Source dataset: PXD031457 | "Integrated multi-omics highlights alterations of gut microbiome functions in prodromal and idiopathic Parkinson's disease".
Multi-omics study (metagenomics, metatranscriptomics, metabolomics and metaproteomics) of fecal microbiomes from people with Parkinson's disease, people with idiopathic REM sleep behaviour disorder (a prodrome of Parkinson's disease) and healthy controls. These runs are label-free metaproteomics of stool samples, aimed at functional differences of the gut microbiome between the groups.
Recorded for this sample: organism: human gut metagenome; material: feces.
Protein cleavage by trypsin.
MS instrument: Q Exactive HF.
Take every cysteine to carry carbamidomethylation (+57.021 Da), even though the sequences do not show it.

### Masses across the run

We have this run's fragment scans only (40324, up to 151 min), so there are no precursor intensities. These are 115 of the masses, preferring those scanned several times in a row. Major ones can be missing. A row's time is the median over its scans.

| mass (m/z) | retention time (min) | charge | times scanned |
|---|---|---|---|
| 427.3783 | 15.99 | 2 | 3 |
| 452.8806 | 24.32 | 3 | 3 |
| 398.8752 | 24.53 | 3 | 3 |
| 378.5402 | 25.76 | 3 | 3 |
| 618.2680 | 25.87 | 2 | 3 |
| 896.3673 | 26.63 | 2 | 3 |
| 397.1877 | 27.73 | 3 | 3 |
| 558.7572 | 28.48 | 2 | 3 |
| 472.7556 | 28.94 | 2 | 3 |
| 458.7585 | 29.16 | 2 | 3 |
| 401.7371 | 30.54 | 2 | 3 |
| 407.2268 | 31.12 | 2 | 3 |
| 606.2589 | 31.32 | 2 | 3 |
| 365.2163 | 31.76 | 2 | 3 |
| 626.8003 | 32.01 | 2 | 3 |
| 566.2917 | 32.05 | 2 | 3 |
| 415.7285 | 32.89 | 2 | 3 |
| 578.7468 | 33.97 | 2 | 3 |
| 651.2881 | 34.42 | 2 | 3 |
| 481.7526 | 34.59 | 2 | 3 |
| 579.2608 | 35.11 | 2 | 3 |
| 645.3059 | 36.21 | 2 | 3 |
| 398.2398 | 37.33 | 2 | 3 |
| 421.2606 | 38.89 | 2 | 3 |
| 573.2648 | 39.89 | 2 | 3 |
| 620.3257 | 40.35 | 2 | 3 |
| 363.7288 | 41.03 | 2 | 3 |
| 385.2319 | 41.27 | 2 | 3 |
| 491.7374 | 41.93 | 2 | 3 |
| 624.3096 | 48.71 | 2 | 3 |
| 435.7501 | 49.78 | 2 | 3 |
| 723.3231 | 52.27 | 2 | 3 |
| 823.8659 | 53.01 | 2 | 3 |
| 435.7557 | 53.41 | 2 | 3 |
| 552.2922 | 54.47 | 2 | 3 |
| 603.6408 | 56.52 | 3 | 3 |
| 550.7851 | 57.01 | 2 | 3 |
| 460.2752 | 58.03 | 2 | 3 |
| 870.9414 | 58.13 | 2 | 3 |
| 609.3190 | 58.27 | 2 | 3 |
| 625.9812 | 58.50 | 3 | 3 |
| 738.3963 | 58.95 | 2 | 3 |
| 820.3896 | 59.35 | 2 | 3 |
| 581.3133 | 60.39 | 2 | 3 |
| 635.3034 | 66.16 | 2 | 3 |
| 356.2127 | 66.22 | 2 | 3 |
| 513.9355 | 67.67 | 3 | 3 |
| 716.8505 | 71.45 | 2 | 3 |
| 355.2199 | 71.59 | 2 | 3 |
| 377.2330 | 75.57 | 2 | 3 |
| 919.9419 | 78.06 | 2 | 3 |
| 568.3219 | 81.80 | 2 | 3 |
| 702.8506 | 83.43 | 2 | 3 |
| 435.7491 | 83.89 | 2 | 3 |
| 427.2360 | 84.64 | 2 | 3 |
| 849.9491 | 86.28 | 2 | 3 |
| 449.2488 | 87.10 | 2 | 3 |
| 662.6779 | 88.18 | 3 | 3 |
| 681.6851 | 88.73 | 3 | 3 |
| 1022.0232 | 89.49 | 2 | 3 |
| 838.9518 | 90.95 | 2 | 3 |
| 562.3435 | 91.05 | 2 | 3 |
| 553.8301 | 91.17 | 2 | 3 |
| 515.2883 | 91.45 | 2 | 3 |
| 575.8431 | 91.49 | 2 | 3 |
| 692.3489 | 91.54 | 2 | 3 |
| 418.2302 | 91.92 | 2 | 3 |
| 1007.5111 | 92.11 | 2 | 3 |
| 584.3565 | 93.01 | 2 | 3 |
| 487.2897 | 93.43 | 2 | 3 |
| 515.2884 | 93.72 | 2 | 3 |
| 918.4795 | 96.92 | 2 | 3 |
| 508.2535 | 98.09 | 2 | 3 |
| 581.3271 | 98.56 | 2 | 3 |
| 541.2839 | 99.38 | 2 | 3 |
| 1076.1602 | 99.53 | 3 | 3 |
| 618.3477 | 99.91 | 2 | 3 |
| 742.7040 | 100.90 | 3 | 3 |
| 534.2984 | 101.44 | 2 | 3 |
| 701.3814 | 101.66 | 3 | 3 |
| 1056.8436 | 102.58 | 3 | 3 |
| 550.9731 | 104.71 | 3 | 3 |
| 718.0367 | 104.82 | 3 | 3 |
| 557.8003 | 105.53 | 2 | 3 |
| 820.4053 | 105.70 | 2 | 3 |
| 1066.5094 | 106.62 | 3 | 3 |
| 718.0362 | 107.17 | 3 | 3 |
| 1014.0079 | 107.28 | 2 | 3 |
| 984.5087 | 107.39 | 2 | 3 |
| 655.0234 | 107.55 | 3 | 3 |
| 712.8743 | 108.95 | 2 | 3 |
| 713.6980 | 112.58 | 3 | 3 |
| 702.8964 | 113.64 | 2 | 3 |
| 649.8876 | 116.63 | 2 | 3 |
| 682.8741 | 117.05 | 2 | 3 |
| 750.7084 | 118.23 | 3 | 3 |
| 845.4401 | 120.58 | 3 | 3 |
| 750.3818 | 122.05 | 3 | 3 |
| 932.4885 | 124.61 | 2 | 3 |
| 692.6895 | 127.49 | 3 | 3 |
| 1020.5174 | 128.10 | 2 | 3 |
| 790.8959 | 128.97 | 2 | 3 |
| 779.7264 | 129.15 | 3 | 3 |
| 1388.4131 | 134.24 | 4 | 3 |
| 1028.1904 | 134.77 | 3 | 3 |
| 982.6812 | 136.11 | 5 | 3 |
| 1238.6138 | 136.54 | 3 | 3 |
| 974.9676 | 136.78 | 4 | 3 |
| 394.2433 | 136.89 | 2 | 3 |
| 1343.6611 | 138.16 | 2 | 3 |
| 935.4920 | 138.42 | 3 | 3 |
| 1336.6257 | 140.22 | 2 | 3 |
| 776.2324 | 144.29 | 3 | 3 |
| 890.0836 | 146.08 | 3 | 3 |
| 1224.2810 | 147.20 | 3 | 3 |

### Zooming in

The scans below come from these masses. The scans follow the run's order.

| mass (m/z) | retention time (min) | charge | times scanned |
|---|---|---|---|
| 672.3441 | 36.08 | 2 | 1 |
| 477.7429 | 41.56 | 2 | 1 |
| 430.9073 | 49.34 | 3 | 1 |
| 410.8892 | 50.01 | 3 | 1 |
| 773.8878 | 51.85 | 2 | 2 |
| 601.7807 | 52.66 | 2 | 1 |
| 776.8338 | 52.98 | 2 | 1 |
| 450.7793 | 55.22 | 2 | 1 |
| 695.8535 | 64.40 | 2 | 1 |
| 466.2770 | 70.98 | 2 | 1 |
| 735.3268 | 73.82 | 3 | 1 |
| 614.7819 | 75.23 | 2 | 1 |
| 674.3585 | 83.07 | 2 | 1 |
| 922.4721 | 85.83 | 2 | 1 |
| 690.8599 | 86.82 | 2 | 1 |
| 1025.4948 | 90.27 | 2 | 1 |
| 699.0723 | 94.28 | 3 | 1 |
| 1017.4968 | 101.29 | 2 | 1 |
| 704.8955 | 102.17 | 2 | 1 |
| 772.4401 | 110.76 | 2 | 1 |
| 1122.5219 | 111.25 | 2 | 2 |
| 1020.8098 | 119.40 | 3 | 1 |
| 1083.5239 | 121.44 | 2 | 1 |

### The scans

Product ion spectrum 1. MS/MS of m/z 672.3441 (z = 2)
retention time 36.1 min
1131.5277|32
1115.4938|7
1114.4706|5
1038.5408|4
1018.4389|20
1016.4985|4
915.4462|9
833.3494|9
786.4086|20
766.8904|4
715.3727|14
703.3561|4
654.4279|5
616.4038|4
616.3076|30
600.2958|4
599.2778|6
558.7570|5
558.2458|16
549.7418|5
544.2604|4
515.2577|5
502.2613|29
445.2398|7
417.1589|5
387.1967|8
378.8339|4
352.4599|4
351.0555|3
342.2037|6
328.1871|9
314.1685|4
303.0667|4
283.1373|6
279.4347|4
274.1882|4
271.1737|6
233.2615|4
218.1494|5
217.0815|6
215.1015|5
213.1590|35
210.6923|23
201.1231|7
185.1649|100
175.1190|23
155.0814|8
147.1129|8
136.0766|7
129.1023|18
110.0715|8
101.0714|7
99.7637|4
Matched peaks:
- 147.1129: y1 +K
- 445.2398: y4 +PSN
- 502.2613: y5 +G
- 616.3076: y6 +N
- 715.3727: y7 +V
- 786.4086: y8 +A
- 915.4462: y9 +E
- 1016.4985: y10 +T
- 1131.5277: y11 +D
- 213.1590: b2 +IV
- 328.1871: b3 +D
- 129.1023: y1-H2O
- 599.2778: y6-NH3
- 185.1649: a2
- 155.0814: int. GP
- 215.1015: int. VD
- 217.0815: int. DT
- 417.1589: int. DTEA
Match: IVDTEAVNGPSNK (99%)

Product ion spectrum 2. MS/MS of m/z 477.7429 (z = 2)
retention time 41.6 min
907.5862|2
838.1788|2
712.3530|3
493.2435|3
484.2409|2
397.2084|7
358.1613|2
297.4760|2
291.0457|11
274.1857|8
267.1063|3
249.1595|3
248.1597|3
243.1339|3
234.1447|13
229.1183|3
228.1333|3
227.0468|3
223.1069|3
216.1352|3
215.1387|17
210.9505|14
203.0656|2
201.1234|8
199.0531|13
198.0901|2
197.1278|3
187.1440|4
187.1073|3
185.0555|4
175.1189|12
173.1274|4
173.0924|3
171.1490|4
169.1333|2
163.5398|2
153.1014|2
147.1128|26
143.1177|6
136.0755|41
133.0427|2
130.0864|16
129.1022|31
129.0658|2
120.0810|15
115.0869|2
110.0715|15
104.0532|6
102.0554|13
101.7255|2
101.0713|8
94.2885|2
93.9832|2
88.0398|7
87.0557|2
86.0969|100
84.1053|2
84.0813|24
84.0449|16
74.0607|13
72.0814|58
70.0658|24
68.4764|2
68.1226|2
Matched peaks: none
Match: unidentified

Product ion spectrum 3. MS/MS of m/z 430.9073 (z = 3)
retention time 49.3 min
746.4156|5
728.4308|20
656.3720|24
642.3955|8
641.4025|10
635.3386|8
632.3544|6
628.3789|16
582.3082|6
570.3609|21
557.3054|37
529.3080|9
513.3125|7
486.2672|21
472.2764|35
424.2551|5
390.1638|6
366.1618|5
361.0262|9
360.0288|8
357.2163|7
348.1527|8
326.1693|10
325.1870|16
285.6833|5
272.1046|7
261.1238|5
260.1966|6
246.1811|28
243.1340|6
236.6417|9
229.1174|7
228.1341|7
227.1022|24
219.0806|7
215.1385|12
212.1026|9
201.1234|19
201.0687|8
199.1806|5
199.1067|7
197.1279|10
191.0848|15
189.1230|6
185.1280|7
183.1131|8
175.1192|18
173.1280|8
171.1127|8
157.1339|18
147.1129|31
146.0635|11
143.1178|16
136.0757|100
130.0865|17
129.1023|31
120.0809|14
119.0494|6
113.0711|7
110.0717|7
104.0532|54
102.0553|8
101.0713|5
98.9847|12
Matched peaks:
- 147.1129: y1 +K
- 246.1811: y2 +V
- 472.2764: y4 +PE
- 236.6417: y4^2+
- 635.3386: y5 +Y
- 486.2672: b4
- 557.3054: b5 +A
- 656.3720: b6 +V
- 129.1023: y1-H2O
- 130.0865: y1-NH3
- 357.2163: y3-H2O
- 529.3080: a5
- 628.3789: a6
- 326.1693: int. PEV
- 390.1638: int. YPE
- 102.0553: Imm-E
- 136.0757: Imm-Y
Match: TRVEAVYPEVK (99%)

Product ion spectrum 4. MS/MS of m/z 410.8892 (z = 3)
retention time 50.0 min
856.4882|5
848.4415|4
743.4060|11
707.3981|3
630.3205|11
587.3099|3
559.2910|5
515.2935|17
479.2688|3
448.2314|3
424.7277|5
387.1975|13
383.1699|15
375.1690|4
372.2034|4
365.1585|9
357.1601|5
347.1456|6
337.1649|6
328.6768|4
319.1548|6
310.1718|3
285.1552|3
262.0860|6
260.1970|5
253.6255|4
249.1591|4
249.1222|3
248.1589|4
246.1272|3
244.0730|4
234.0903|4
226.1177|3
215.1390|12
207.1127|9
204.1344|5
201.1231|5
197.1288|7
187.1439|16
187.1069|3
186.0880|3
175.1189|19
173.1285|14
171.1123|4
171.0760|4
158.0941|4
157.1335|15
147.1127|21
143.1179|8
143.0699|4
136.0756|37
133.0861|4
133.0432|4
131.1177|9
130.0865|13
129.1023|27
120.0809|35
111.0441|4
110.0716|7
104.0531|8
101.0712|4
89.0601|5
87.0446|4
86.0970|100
Matched peaks:
- 175.1189: y1 +R
- 387.1975: y3 +PD
- 515.2935: y4 +K
- 630.3205: y5 +D
- 743.4060: y6 +L
- 372.2034: y6^2+
- 856.4882: y7 +L
- 479.2688: y8^2+ +T
- 559.2910: y9^2+ +C
- 375.1690: b3 +LCT
- 158.0941: y1-NH3
- 357.1601: b3-H2O
- 246.1272: a2
- 86.0970: Imm-L/I
- 133.0432: Imm-C(cam)
Match: LCTLLDKPDR (99%)

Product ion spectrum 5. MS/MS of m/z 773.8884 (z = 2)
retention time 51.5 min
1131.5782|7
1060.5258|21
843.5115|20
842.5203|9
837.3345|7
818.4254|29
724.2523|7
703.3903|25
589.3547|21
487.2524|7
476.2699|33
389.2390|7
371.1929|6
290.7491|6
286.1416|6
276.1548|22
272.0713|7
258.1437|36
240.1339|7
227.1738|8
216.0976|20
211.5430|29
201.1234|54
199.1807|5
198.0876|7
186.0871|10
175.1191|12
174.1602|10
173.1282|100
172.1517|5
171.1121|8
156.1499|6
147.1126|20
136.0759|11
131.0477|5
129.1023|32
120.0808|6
Matched peaks:
- 147.1126: y1 +K
- 276.1548: y2 +E
- 389.2390: y3 +I
- 476.2699: y4 +S
- 589.3547: y5 +I
- 818.4254: y7 +N[Deamidated]N
- 1060.5258: y9 +NQ
- 201.1234: b2 +SL
- 487.2524: b5 +TNA
- 129.1023: y1-H2O
- 258.1437: y2-H2O
- 173.1282: a2
- 186.0871: int. NA
- 198.0876: int. TN-H2O
- 216.0976: int. TN
Match: SLTNANQN[Deamidated]NISIEK (80%); or SLTNANQNN[Deamidated]ISIEK (15%)
Same sequence; the site is what is uncertain.

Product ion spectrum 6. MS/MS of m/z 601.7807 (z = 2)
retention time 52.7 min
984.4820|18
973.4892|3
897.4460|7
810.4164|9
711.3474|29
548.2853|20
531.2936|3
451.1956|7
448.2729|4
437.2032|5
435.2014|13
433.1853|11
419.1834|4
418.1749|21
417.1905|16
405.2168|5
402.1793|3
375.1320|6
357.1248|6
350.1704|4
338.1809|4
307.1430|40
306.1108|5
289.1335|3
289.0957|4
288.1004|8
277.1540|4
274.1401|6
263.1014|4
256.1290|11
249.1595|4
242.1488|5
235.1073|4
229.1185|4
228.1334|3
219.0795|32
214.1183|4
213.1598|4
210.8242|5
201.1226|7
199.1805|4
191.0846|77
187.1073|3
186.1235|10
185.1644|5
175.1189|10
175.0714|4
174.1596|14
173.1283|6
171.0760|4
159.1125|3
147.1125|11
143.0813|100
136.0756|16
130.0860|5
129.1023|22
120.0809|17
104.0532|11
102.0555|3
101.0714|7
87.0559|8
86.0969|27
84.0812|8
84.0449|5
Matched peaks:
- 147.1125: y1 +K
- 307.1430: y2 +C
- 435.2014: y3 +Q
- 548.2853: y4 +L
- 711.3474: y5 +Y
- 810.4164: y6 +V
- 897.4460: y7 +S
- 984.4820: y8 +S
- 219.0795: b2 +SM
- 306.1108: b3 +S
- 129.1023: y1-H2O
- 130.0860: y1-NH3
- 289.1335: y2-H2O
- 417.1905: y3-H2O
- 418.1749: y3-NH3
- 288.1004: b3-H2O
- 375.1320: b4-H2O
- 191.0846: a2
- 159.1125: int. SV-CO
- 175.0714: int. SS
- 187.1073: int. SV
- 242.1488: int. LQ
- 249.1595: int. YL-CO
- 256.1290: int. SSV-H2O
- 274.1401: int. SSV
- 277.1540: int. YL
- 289.0957: int. QC
- 350.1704: int. SVY
- 402.1793: int. LQC
- 405.2168: int. YLQ
- 437.2032: int. SSVY
- 84.0449: Imm-Q-NH3
- 84.0812: Imm-K-NH3
- 86.0969: Imm-L/I
- 101.0714: Imm-Q
- 104.0532: Imm-M
- 136.0756: Imm-Y
- 419.1834: y3-NH3 isotope
Match: SMSSVYLQCK (99%)

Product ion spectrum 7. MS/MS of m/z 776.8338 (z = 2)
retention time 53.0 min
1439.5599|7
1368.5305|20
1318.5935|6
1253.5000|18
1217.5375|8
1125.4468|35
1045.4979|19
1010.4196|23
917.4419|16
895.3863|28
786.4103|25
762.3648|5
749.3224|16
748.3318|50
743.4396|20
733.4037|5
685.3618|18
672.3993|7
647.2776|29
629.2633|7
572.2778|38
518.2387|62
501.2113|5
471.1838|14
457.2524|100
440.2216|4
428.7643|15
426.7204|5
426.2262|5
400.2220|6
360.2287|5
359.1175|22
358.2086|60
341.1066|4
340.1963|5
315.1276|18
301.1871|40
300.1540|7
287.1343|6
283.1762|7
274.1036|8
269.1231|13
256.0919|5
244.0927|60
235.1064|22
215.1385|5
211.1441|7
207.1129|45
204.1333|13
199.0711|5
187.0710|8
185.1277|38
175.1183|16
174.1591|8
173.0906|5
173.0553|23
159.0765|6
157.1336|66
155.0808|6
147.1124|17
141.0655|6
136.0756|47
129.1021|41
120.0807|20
Matched peaks:
- 147.1124: y1 +K
- 204.1333: y2 +G
- 301.1871: y3 +P
- 358.2086: y4 +G
- 518.2387: y5 +C
- 647.2776: y6 +E
- 748.3318: y7 +T
- 895.3863: y8 +F
- 1010.4196: y9 +D
- 1125.4468: y10 +D
- 1253.5000: y12 +GA
- 1368.5305: y13 +D
- 1439.5599: y14 +A
- 185.1277: b2 +IA
- 300.1540: b3 +D
- 129.1021: y1-H2O
- 283.1762: y3-H2O
- 340.1963: y4-H2O
- 501.2113: y5-NH3
- 629.2633: y6-H2O
- 157.1336: a2
- 155.0808: int. GP
- 159.0765: int. AD-CO
- 173.0553: int. DG
- 187.0710: int. AD
- 244.0927: int. ADG
- 315.1276: int. ADGA
- 359.1175: int. DGAD
- 120.0807: Imm-F
- 749.3224: y7 isotope
Match: IADGADDFTECGPGK (99%)

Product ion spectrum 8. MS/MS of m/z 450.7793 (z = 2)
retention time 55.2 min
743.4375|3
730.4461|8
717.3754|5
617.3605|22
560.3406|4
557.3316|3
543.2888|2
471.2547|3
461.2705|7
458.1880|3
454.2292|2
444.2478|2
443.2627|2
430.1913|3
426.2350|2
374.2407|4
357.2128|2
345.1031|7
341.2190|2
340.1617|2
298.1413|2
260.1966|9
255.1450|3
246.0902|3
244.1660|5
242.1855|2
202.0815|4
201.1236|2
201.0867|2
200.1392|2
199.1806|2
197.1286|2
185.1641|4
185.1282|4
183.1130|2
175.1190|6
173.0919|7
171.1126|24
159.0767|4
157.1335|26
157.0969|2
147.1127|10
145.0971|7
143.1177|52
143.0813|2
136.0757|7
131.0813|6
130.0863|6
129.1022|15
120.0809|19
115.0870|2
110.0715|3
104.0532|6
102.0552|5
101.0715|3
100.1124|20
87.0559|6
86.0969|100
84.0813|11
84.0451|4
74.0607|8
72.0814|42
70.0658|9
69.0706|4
Matched peaks:
- 147.1127: y1 +K
- 260.1966: y2 +L
- 374.2407: y3 +N
- 461.2705: y4 +S
- 560.3406: y5 +V
- 617.3605: y6 +G
- 730.4461: y7 +I
- 171.1126: b2 +AV
- 341.2190: b4 +IG
- 129.1022: y1-H2O
- 130.0863: y1-NH3
- 242.1855: y2-H2O
- 357.2128: y3-NH3
- 443.2627: y4-H2O
- 444.2478: y4-NH3
- 143.1177: a2
- 157.0969: int. GV
- 202.0815: int. SN
- 72.0814: Imm-V
- 84.0813: Imm-K-NH3
- 86.0969: Imm-L/I
- 87.0559: Imm-N
Match: AVIGVSNLK (99%)

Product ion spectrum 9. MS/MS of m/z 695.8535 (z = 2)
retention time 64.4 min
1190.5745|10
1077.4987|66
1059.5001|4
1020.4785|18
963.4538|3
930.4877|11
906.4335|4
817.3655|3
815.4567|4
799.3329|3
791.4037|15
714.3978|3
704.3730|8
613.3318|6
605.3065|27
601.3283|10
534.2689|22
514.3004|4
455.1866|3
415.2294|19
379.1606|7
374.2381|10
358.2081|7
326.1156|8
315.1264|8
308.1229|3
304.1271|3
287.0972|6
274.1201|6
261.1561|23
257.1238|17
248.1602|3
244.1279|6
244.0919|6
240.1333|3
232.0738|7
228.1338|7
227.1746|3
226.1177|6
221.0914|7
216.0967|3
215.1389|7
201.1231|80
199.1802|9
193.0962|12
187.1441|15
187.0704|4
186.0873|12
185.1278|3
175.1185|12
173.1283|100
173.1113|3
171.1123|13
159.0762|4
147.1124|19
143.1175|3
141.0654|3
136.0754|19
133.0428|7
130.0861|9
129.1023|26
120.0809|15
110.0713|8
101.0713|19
Matched peaks:
- 147.1124: y1 +K
- 261.1561: y2 +N
- 374.2381: y3 +I
- 534.2689: y4 +C
- 605.3065: y5 +A
- 704.3730: y6 +V
- 791.4037: y7 +S
- 906.4335: y8 +D
- 963.4538: y9 +G
- 1020.4785: y10 +G
- 1077.4987: y11 +G
- 1190.5745: y12 +I
- 201.1231: b2 +SL
- 129.1023: y1-H2O
- 130.0861: y1-NH3
- 244.1279: y2-NH3
- 173.1283: a2
- 143.1175: int. IG-CO
- 171.1123: int. IG
- 199.1802: int. LI-CO
- 227.1746: int. LI
- 228.1338: int. IN
- 232.0738: int. AC
- 274.1201: int. CI
- 287.0972: int. GGGD
- 133.0428: Imm-C(cam)
Match: SLIGGGDSVACINK (99%)

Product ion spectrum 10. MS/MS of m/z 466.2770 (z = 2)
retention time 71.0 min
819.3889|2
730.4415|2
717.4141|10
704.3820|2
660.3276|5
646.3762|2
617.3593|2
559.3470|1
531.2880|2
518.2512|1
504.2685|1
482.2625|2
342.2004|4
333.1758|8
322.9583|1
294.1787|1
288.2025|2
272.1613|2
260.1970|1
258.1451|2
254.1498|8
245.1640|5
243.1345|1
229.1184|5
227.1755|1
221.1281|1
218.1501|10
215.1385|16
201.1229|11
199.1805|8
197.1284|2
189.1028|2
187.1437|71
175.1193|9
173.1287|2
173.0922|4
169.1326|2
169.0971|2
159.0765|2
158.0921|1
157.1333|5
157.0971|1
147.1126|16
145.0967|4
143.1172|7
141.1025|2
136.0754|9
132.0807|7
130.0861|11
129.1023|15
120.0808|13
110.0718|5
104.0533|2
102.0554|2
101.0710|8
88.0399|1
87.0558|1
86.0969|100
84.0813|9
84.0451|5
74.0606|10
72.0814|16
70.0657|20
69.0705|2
Matched peaks:
- 147.1126: y1 +K
- 218.1501: y2 +A
- 333.1758: y3 +D
- 559.3470: y5 +LI
- 646.3762: y6 +S
- 717.4141: y7 +A
- 215.1385: b2 +TL
- 129.1023: y1-H2O
- 130.0861: y1-NH3
- 201.1229: y2-NH3
- 197.1284: b2-H2O
- 74.0606: a1
- 187.1437: a2
- 159.0765: int. AS
- 199.1805: int. LI-CO
- 227.1755: int. LI
- 229.1184: int. ID
- 254.1498: int. LAS-H2O
- 272.1613: int. LAS
- 342.2004: int. LID
- 84.0813: Imm-K-NH3
- 86.0969: Imm-L/I
- 88.0399: Imm-D
Match: TLASLIDAK (99%)

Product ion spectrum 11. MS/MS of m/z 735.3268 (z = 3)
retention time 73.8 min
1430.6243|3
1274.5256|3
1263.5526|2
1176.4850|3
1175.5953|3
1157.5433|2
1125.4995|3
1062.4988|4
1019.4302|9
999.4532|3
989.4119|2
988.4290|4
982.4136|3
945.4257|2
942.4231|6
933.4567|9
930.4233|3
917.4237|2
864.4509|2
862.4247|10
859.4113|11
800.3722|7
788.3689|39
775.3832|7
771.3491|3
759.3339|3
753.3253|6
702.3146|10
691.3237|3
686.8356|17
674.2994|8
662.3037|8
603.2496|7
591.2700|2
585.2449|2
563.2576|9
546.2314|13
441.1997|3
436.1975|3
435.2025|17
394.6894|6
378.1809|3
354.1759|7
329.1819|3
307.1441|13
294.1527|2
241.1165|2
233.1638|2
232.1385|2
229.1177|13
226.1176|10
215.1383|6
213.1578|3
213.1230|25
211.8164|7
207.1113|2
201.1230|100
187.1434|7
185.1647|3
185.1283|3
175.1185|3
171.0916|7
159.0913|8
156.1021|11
Matched peaks:
- 307.1441: y2 +CK
- 378.1809: y3 +A
- 435.2025: y4 +G
- 563.2576: y5 +Q
- 691.3237: y6 +Q
- 788.3689: y7 +P
- 394.6894: y7^2+
- 859.4113: y8 +A
- 1019.4302: y9 +C
- 988.4290: y18^2+
- 229.1177: b2 +DI
- 942.4231: b9
- 999.4532: b10 +G
- 546.2314: y5-NH3
- 674.2994: y6-NH3
- 771.3491: y7-NH3
- 201.1230: a2
- 226.1176: int. PQ
- 294.1527: int. HGV
- 354.1759: int. PQQ
- 159.0913: Imm-W
Match: DIS[Formyl]GFTHGVGWCAPQQGACK (55%); or DISGFT[Formyl]HGVGWCAPQQGACK (30%)
Same sequence; the site is what is uncertain.

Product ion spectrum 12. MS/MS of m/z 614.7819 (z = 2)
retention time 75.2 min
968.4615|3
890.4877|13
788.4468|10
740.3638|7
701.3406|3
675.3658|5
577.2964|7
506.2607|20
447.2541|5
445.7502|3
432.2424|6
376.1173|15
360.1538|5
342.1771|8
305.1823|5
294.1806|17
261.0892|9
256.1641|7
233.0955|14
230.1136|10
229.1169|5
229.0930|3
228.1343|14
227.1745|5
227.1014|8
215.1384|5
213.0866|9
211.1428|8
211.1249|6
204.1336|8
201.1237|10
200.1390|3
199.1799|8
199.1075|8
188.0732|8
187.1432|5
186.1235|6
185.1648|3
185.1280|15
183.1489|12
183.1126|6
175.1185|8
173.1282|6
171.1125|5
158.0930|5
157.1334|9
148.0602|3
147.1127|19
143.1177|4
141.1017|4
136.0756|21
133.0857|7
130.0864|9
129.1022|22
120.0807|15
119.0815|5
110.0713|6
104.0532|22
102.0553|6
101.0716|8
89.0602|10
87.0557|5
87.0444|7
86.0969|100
Matched peaks:
- 147.1127: y1 +K
- 294.1806: y2 +F
- 506.2607: y4 +PD
- 577.2964: y5 +A
- 740.3638: y6 +Y
- 968.4615: y8 +DL
- 261.0892: b2 +ME
- 376.1173: b3 +D
- 129.1022: y1-H2O
- 130.0864: y1-NH3
- 233.0955: a2
- 201.1237: int. DL-CO
- 213.0866: int. PD
- 229.1169: int. DL
- 360.1538: int. PDF
- 86.0969: Imm-L/I
- 102.0553: Imm-E
- 104.0532: Imm-M
- 120.0807: Imm-F
- 136.0756: Imm-Y
Match: MEDLYAPDFK (99%)

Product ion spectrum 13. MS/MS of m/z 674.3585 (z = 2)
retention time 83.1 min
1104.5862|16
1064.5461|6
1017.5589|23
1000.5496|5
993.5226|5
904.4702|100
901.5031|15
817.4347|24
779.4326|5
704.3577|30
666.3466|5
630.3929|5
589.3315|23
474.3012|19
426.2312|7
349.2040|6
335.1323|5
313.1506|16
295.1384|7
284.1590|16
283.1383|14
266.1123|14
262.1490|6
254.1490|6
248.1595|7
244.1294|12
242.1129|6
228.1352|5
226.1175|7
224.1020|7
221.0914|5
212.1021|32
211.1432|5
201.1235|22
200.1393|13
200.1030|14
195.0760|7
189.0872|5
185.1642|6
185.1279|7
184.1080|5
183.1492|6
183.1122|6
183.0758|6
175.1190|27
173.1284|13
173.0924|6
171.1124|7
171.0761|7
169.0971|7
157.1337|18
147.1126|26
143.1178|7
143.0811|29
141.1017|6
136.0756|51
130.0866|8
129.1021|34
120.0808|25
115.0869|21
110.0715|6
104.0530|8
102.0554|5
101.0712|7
Matched peaks:
- 175.1190: y1 +R
- 262.1490: y2 +S
- 474.3012: y4 +VI
- 589.3315: y5 +D
- 704.3577: y6 +D
- 817.4347: y7 +I
- 904.4702: y8 +S
- 1017.5589: y9 +L
- 1104.5862: y10 +S
- 143.0811: b2 +AA
- 244.1294: b3 +T
- 1000.5496: y9-NH3
- 226.1175: b3-H2O
- 313.1506: b4-H2O
- 426.2312: b5-H2O
- 115.0869: a2
- 171.0761: int. TS-H2O
- 173.0924: int. AT
- 173.1284: int. SL-CO
- 183.1122: int. SL-H2O
- 189.0872: int. TS
- 201.1235: int. SL
Match: AATSLSIDDVISR (99%)

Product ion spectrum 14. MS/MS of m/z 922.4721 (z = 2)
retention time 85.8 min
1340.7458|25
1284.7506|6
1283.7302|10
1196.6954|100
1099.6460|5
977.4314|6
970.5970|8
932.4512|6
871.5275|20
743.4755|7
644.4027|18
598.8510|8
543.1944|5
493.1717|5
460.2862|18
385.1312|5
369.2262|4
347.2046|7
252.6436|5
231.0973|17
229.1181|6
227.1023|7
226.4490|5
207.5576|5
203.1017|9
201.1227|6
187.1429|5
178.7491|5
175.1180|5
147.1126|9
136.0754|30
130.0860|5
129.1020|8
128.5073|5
Matched peaks:
- 175.1180: y1 +R
- 347.2046: y3 +TA
- 460.2862: y4 +L
- 644.4027: y6 +AI
- 743.4755: y7 +V
- 871.5275: y8 +Q
- 970.5970: y9 +V
- 1099.6460: y10 +E
- 1196.6954: y11 +P
- 598.8510: y11^2+
- 1283.7302: y12 +S
- 1340.7458: y13 +G
- 231.0973: b2 +TE
- 385.1312: b4-H2O
- 543.1944: b6-H2O
- 203.1017: a2
- 201.1227: int. EV-CO
- 227.1023: int. PE
- 229.1181: int. EV
- 1284.7506: y12 isotope
Match: TEGDTGSPEVQVAILTAR (99%)

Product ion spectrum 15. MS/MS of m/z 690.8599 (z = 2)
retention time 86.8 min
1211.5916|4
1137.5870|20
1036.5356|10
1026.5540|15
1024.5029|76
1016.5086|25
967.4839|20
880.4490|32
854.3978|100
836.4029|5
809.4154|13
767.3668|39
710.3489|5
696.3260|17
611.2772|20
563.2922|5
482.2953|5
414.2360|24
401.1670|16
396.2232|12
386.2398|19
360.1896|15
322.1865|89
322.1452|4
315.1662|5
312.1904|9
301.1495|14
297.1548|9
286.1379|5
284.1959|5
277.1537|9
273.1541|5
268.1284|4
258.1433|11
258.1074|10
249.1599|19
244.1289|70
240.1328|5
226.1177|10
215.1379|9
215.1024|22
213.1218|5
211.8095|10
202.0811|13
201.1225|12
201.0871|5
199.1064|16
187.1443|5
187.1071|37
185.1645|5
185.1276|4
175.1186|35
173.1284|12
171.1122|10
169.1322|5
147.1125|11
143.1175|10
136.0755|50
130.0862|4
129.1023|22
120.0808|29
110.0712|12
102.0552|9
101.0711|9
Matched peaks:
- 175.1186: y1 +R
- 322.1865: y2 +F
- 611.2772: y5 +SSD
- 710.3489: y6 +V
- 767.3668: y7 +G
- 854.3978: y8 +S
- 967.4839: y9 +I
- 1024.5029: y10 +G
- 1137.5870: y11 +L
- 244.1289: b3 +SGV
- 414.2360: b5 +LG
- 226.1177: b3-H2O
- 396.2232: b5-H2O
- 386.2398: a5
- 143.1175: int. LG-CO
- 171.1122: int. LG
- 173.1284: int. IS-CO
- 187.1071: int. VS
- 201.1225: int. IS
- 240.1328: int. GIS-H2O
- 258.1433: int. GIS
- 284.1959: int. LGI
- 315.1662: int. GISG
- 120.0808: Imm-F
Match: SGVLGISGVSSDFR (99%)

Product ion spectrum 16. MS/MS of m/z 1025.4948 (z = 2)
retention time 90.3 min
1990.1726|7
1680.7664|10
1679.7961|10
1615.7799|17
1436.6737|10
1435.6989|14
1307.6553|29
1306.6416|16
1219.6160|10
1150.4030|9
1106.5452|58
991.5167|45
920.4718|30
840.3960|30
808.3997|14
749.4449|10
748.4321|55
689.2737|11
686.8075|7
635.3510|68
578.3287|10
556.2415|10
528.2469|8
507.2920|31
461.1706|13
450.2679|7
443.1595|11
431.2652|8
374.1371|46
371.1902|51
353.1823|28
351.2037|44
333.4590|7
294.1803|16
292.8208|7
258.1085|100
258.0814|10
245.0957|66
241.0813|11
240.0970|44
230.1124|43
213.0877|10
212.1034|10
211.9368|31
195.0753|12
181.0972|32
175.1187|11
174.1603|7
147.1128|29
Matched peaks:
- 147.1128: y1 +K
- 294.1803: y2 +F
- 351.2037: y3 +G
- 450.2679: y4 +V
- 507.2920: y5 +G
- 578.3287: y6 +A
- 635.3510: y7 +G
- 748.4321: y8 +I
- 920.4718: y10 +GD
- 991.5167: y11 +A
- 1106.5452: y12 +D
- 1219.6160: y13 +I
- 1306.6416: y14 +S
- 1435.6989: y15 +E
- 1679.7961: y17 +PM[Oxidation]
- 840.3960: y17^2+
- 258.1085: b2 +QE
- 371.1902: b3 +I
- 1615.7799: y17-CH4SO
- 808.3997: y17-CH4SO^2+
- 240.0970: b2-H2O
- 241.0813: b2-NH3
- 353.1823: b3-H2O
- 230.1124: a2
- 245.0957: int. PM[Oxidation]
- 374.1371: int. PM[Oxidation]E
- 461.1706: int. PM[Oxidation]ES
- 689.2737: int. PM[Oxidation]ESID
- 749.4449: y8 isotope
Match: QEIPM[Oxidation]ESIDAGDIGAGVGFK (99%)

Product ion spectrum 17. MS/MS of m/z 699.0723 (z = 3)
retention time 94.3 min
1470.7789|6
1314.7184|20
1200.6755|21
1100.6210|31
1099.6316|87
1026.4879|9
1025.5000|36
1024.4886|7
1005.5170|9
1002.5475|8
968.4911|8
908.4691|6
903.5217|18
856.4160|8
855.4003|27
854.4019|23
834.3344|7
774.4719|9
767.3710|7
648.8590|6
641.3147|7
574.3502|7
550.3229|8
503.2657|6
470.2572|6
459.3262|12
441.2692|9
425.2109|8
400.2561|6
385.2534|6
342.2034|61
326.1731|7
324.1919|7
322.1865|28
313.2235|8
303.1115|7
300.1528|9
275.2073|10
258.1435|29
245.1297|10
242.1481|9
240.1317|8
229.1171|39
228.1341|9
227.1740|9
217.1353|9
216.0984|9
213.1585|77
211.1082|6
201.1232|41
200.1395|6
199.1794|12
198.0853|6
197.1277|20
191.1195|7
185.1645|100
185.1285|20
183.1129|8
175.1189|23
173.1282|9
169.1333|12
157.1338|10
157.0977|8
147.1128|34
Matched peaks:
- 147.1128: y1 +K
- 275.2073: y2 +K
- 459.3262: y4 +AI
- 574.3502: y5 +D
- 774.4719: y7 +TV
- 903.5217: y8 +E
- 1099.6316: y10 +PV
- 550.3229: y10^2+
- 1200.6755: y11 +T
- 1314.7184: y12 +N
- 1470.7789: y14 +GV
- 213.1585: b2 +LV
- 342.2034: b3 +E
- 441.2692: b4 +V
- 648.8590: y12-H2O^2+
- 324.1919: b3-H2O
- 185.1645: a2
- 157.0977: int. GV
- 157.1338: int. IA-CO
- 169.1333: int. PV-CO
- 173.1282: int. TV-CO
- 183.1129: int. TV-H2O
- 185.1285: int. IA
- 197.1277: int. PV
- 198.0853: int. NT-H2O
- 201.1232: int. TV
- 211.1082: int. VE-H2O
- 216.0984: int. NT
- 228.1341: int. AGV
- 229.1171: int. VE
- 242.1481: int. IAG
- 300.1528: int. DAI
- 313.2235: int. AIK
- 326.1731: int. PVE
- 641.3147: int. PVETVD
- 1100.6210: y10 isotope
Match: LVEVIAGVNTPVETVDAIKK (99%)

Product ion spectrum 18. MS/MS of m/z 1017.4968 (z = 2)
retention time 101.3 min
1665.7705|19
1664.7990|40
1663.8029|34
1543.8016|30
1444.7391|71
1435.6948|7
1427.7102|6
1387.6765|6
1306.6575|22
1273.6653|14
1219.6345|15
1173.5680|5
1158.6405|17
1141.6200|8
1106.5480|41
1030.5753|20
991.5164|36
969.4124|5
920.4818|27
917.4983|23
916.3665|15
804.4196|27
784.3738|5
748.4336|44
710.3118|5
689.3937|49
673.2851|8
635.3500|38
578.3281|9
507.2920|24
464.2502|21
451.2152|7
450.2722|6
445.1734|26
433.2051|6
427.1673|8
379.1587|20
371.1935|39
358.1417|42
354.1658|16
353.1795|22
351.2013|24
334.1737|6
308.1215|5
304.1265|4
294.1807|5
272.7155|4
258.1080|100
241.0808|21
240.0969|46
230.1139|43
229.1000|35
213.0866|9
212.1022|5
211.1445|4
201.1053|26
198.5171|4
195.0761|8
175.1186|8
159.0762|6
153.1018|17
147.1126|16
Against scan 16, the neutral mass is about 16.00 Da lighter. The peaks in common include scan 16's y7, y8, y10, y11, y12, y13, y14 and y15. Moved by the same mass: that scan's y17 to 1663.8029.
Matched peaks:
- 147.1126: y1 +K
- 294.1807: y2 +F
- 351.2013: y3 +G
- 450.2722: y4 +V
- 507.2920: y5 +G
- 578.3281: y6 +A
- 635.3500: y7 +G
- 748.4336: y8 +I
- 920.4818: y10 +GD
- 991.5164: y11 +A
- 1106.5480: y12 +D
- 1219.6345: y13 +I
- 1306.6575: y14 +S
- 1435.6948: y15 +E
- 1663.8029: y17 +PM
- 258.1080: b2 +QE
- 371.1935: b3 +I
- 334.1737: y3-NH3
- 240.0969: b2-H2O
- 241.0808: b2-NH3
- 353.1795: b3-H2O
- 354.1658: b3-NH3
- 451.2152: b4-NH3
- 710.3118: b6-H2O
- 1665.7705: b17-H2O
- 230.1139: a2
- 201.1053: int. PM-CO
- 211.1445: int. IP
- 229.1000: int. PM
- 358.1417: int. PME
- 445.1734: int. PMES
- 673.2851: int. PMESID
- 1664.7990: y17 isotope
Match: QEIPMESIDAGDIGAGVGFK (99%)

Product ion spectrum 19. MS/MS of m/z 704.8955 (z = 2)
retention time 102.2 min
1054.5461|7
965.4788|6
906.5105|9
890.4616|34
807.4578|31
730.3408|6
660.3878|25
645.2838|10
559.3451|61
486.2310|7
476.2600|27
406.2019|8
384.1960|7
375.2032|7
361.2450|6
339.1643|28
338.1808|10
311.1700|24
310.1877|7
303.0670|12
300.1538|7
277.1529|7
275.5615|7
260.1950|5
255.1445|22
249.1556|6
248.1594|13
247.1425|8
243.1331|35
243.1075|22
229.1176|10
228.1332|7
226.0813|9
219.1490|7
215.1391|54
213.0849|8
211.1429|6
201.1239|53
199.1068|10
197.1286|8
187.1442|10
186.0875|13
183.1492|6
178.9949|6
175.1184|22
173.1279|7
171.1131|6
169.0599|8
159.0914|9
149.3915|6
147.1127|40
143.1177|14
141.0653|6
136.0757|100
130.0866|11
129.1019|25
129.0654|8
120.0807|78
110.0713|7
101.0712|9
Matched peaks:
- 147.1127: y1 +K
- 248.1594: y2 +T
- 361.2450: y3 +I
- 559.3451: y5 +PT
- 660.3878: y6 +T
- 807.4578: y7 +F
- 906.5105: y8 +V
- 186.0875: b2 +QG
- 243.1075: b3 +G
- 129.1019: y1-H2O
- 130.0866: y1-NH3
- 169.0599: b2-NH3
- 226.0813: b3-NH3
- 338.1808: b4-H2O
- 339.1643: b4-NH3
- 486.2310: b5-NH3
- 101.0712: a1
- 228.1332: int. GGL
- 300.1538: int. TPT
- 375.2032: int. GGLF
- 120.0807: Imm-F
Match: QGGLFVFTPTITK (99%)

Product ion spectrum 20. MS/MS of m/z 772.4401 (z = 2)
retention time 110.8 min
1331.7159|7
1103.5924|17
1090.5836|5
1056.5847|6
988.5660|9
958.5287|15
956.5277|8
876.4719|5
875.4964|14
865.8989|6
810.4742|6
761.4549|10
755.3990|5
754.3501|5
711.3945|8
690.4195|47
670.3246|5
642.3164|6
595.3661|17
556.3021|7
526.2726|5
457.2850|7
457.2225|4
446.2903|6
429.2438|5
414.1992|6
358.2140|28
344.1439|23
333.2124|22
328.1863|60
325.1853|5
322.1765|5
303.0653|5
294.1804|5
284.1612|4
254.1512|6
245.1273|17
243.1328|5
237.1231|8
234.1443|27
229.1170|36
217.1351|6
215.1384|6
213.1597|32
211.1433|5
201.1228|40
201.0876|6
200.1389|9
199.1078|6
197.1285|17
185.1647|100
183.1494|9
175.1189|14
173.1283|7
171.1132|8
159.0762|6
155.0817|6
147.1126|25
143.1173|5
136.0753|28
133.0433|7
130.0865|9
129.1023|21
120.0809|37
Matched peaks:
- 147.1126: y1 +K
- 234.1443: y2 +S
- 333.2124: y3 +V
- 690.4195: y6 +PFI
- 761.4549: y7 +A
- 875.4964: y8 +N
- 1331.7159: y12
- 213.1597: b2 +VI
- 328.1863: b3 +D
- 556.3021: b5 +ID
- 129.1023: y1-H2O
- 130.0865: y1-NH3
- 429.2438: y8-H2O^2+
- 185.1647: a2
- 201.1228: int. ID-CO
- 217.1351: int. PF-CO
- 229.1170: int. ID
- 245.1273: int. PF
- 344.1439: int. DID
- 358.2140: int. PFI
- 414.1992: int. DLNA
- 457.2225: int. IDID
- 457.2850: int. PFIV
- 120.0809: Imm-F
Match: VIDIDLNAPFIVSK (99%)

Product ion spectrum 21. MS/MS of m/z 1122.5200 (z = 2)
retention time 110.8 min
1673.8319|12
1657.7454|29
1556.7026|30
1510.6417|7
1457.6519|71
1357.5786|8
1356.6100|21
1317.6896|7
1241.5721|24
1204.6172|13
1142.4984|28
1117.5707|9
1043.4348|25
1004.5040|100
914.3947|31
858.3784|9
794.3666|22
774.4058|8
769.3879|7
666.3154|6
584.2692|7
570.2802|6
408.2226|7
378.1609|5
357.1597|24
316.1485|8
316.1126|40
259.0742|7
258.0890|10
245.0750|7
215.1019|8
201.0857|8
Matched peaks:
- 914.3947: y7
- 1043.4348: y8 +E
- 1142.4984: y9 +V
- 1241.5721: y10 +V
- 1356.6100: y11 +D
- 1457.6519: y12 +T
- 1556.7026: y13 +V
- 1657.7454: y14 +T
- 201.0857: b2 +AE
- 316.1126: b3 +D
- 215.1019: int. DV
- 245.0750: int. ED
- 316.1485: int. DLS
Match: AEDLSATVTDVVEGQEYS[Formyl]FR (80%)

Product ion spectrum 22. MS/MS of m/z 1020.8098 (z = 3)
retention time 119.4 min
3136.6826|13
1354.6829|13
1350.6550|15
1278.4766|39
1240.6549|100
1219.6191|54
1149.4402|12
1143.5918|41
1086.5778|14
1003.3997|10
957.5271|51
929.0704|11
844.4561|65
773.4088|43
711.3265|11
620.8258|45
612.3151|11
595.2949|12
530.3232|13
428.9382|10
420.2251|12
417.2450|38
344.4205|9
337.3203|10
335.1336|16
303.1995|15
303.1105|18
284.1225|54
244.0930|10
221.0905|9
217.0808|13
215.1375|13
Matched peaks:
- 303.1995: y3 +GVK
- 417.2450: y4 +N
- 530.3232: y5 +I
- 773.4088: y7 +NE
- 844.4561: y8 +A
- 957.5271: y9 +L
- 1086.5778: y10 +E
- 1143.5918: y11 +G
- 1240.6549: y12 +P
- 620.8258: y12^2+
- 1354.6829: y13 +N
- 221.0905: b2 +YG
- 335.1336: b3 +N
- 595.2949: b5 +LF
- 1149.4402: b9
- 1278.4766: b10 +E
- 612.3151: y12-NH3^2+
- 1003.3997: b8-NH3
- 215.1375: int. IT
- 217.0808: int. TD
- 244.0930: int. NE
- 284.1225: int. PGE
Match: YGNLFDM[Oxidation]YEEITDVNPGELANEINGVK (99%)

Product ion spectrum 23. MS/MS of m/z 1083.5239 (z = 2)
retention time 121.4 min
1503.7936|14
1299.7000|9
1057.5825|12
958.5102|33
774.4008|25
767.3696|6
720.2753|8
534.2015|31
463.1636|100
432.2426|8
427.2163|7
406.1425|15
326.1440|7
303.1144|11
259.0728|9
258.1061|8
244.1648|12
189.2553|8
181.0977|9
Matched peaks:
- 244.1648: y2 +PK
- 432.2426: y4 +TS
- 774.4008: y7 +NDL
- 958.5102: y9 +AI
- 1057.5825: y10 +V
- 1299.7000: y12 +EI
- 1503.7936: y14 +GF
- 259.0728: b2 +[Gln->pyro-Glu]-QM[Oxidation]
- 406.1425: b3 +F
- 463.1636: b4 +G
- 534.2015: b5 +A
- 720.2753: b7 +EG
- 258.1061: int. GAE
Match: [Gln->pyro-Glu]-QM[Oxidation]FGAEGFEIVAINDLTSPK (99%)

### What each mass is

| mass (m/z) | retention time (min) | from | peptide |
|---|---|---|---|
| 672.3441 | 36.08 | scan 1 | IVDTEAVNGPSNK |
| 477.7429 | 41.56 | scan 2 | not assigned |
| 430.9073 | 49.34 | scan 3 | TRVEAVYPEVK |
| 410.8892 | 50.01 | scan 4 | LCTLLDKPDR |
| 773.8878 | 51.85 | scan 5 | SLTNANQN[Deamidated]NISIEK (site uncertain) |
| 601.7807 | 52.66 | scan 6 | SMSSVYLQCK |
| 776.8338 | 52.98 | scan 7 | IADGADDFTECGPGK |
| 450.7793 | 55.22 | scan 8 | AVIGVSNLK |
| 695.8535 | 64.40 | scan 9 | SLIGGGDSVACINK |
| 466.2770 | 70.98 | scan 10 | TLASLIDAK |
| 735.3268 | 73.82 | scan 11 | DIS[Formyl]GFTHGVGWCAPQQGACK (site uncertain) |
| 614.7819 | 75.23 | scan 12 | MEDLYAPDFK |
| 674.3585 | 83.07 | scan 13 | AATSLSIDDVISR |
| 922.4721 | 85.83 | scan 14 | TEGDTGSPEVQVAILTAR |
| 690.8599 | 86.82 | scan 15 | SGVLGISGVSSDFR |
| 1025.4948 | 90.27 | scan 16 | QEIPM[Oxidation]ESIDAGDIGAGVGFK |
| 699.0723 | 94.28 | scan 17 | LVEVIAGVNTPVETVDAIKK |
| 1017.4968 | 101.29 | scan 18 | QEIPMESIDAGDIGAGVGFK |
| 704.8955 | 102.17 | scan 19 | QGGLFVFTPTITK |
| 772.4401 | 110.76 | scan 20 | VIDIDLNAPFIVSK |
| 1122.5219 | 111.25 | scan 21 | AEDLSATVTDVVEGQEYS[Formyl]FR (uncertain) |
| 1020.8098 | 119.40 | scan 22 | YGNLFDM[Oxidation]YEEITDVNPGELANEINGVK |
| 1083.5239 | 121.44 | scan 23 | [Gln->pyro-Glu]-QM[Oxidation]FGAEGFEIVAINDLTSPK |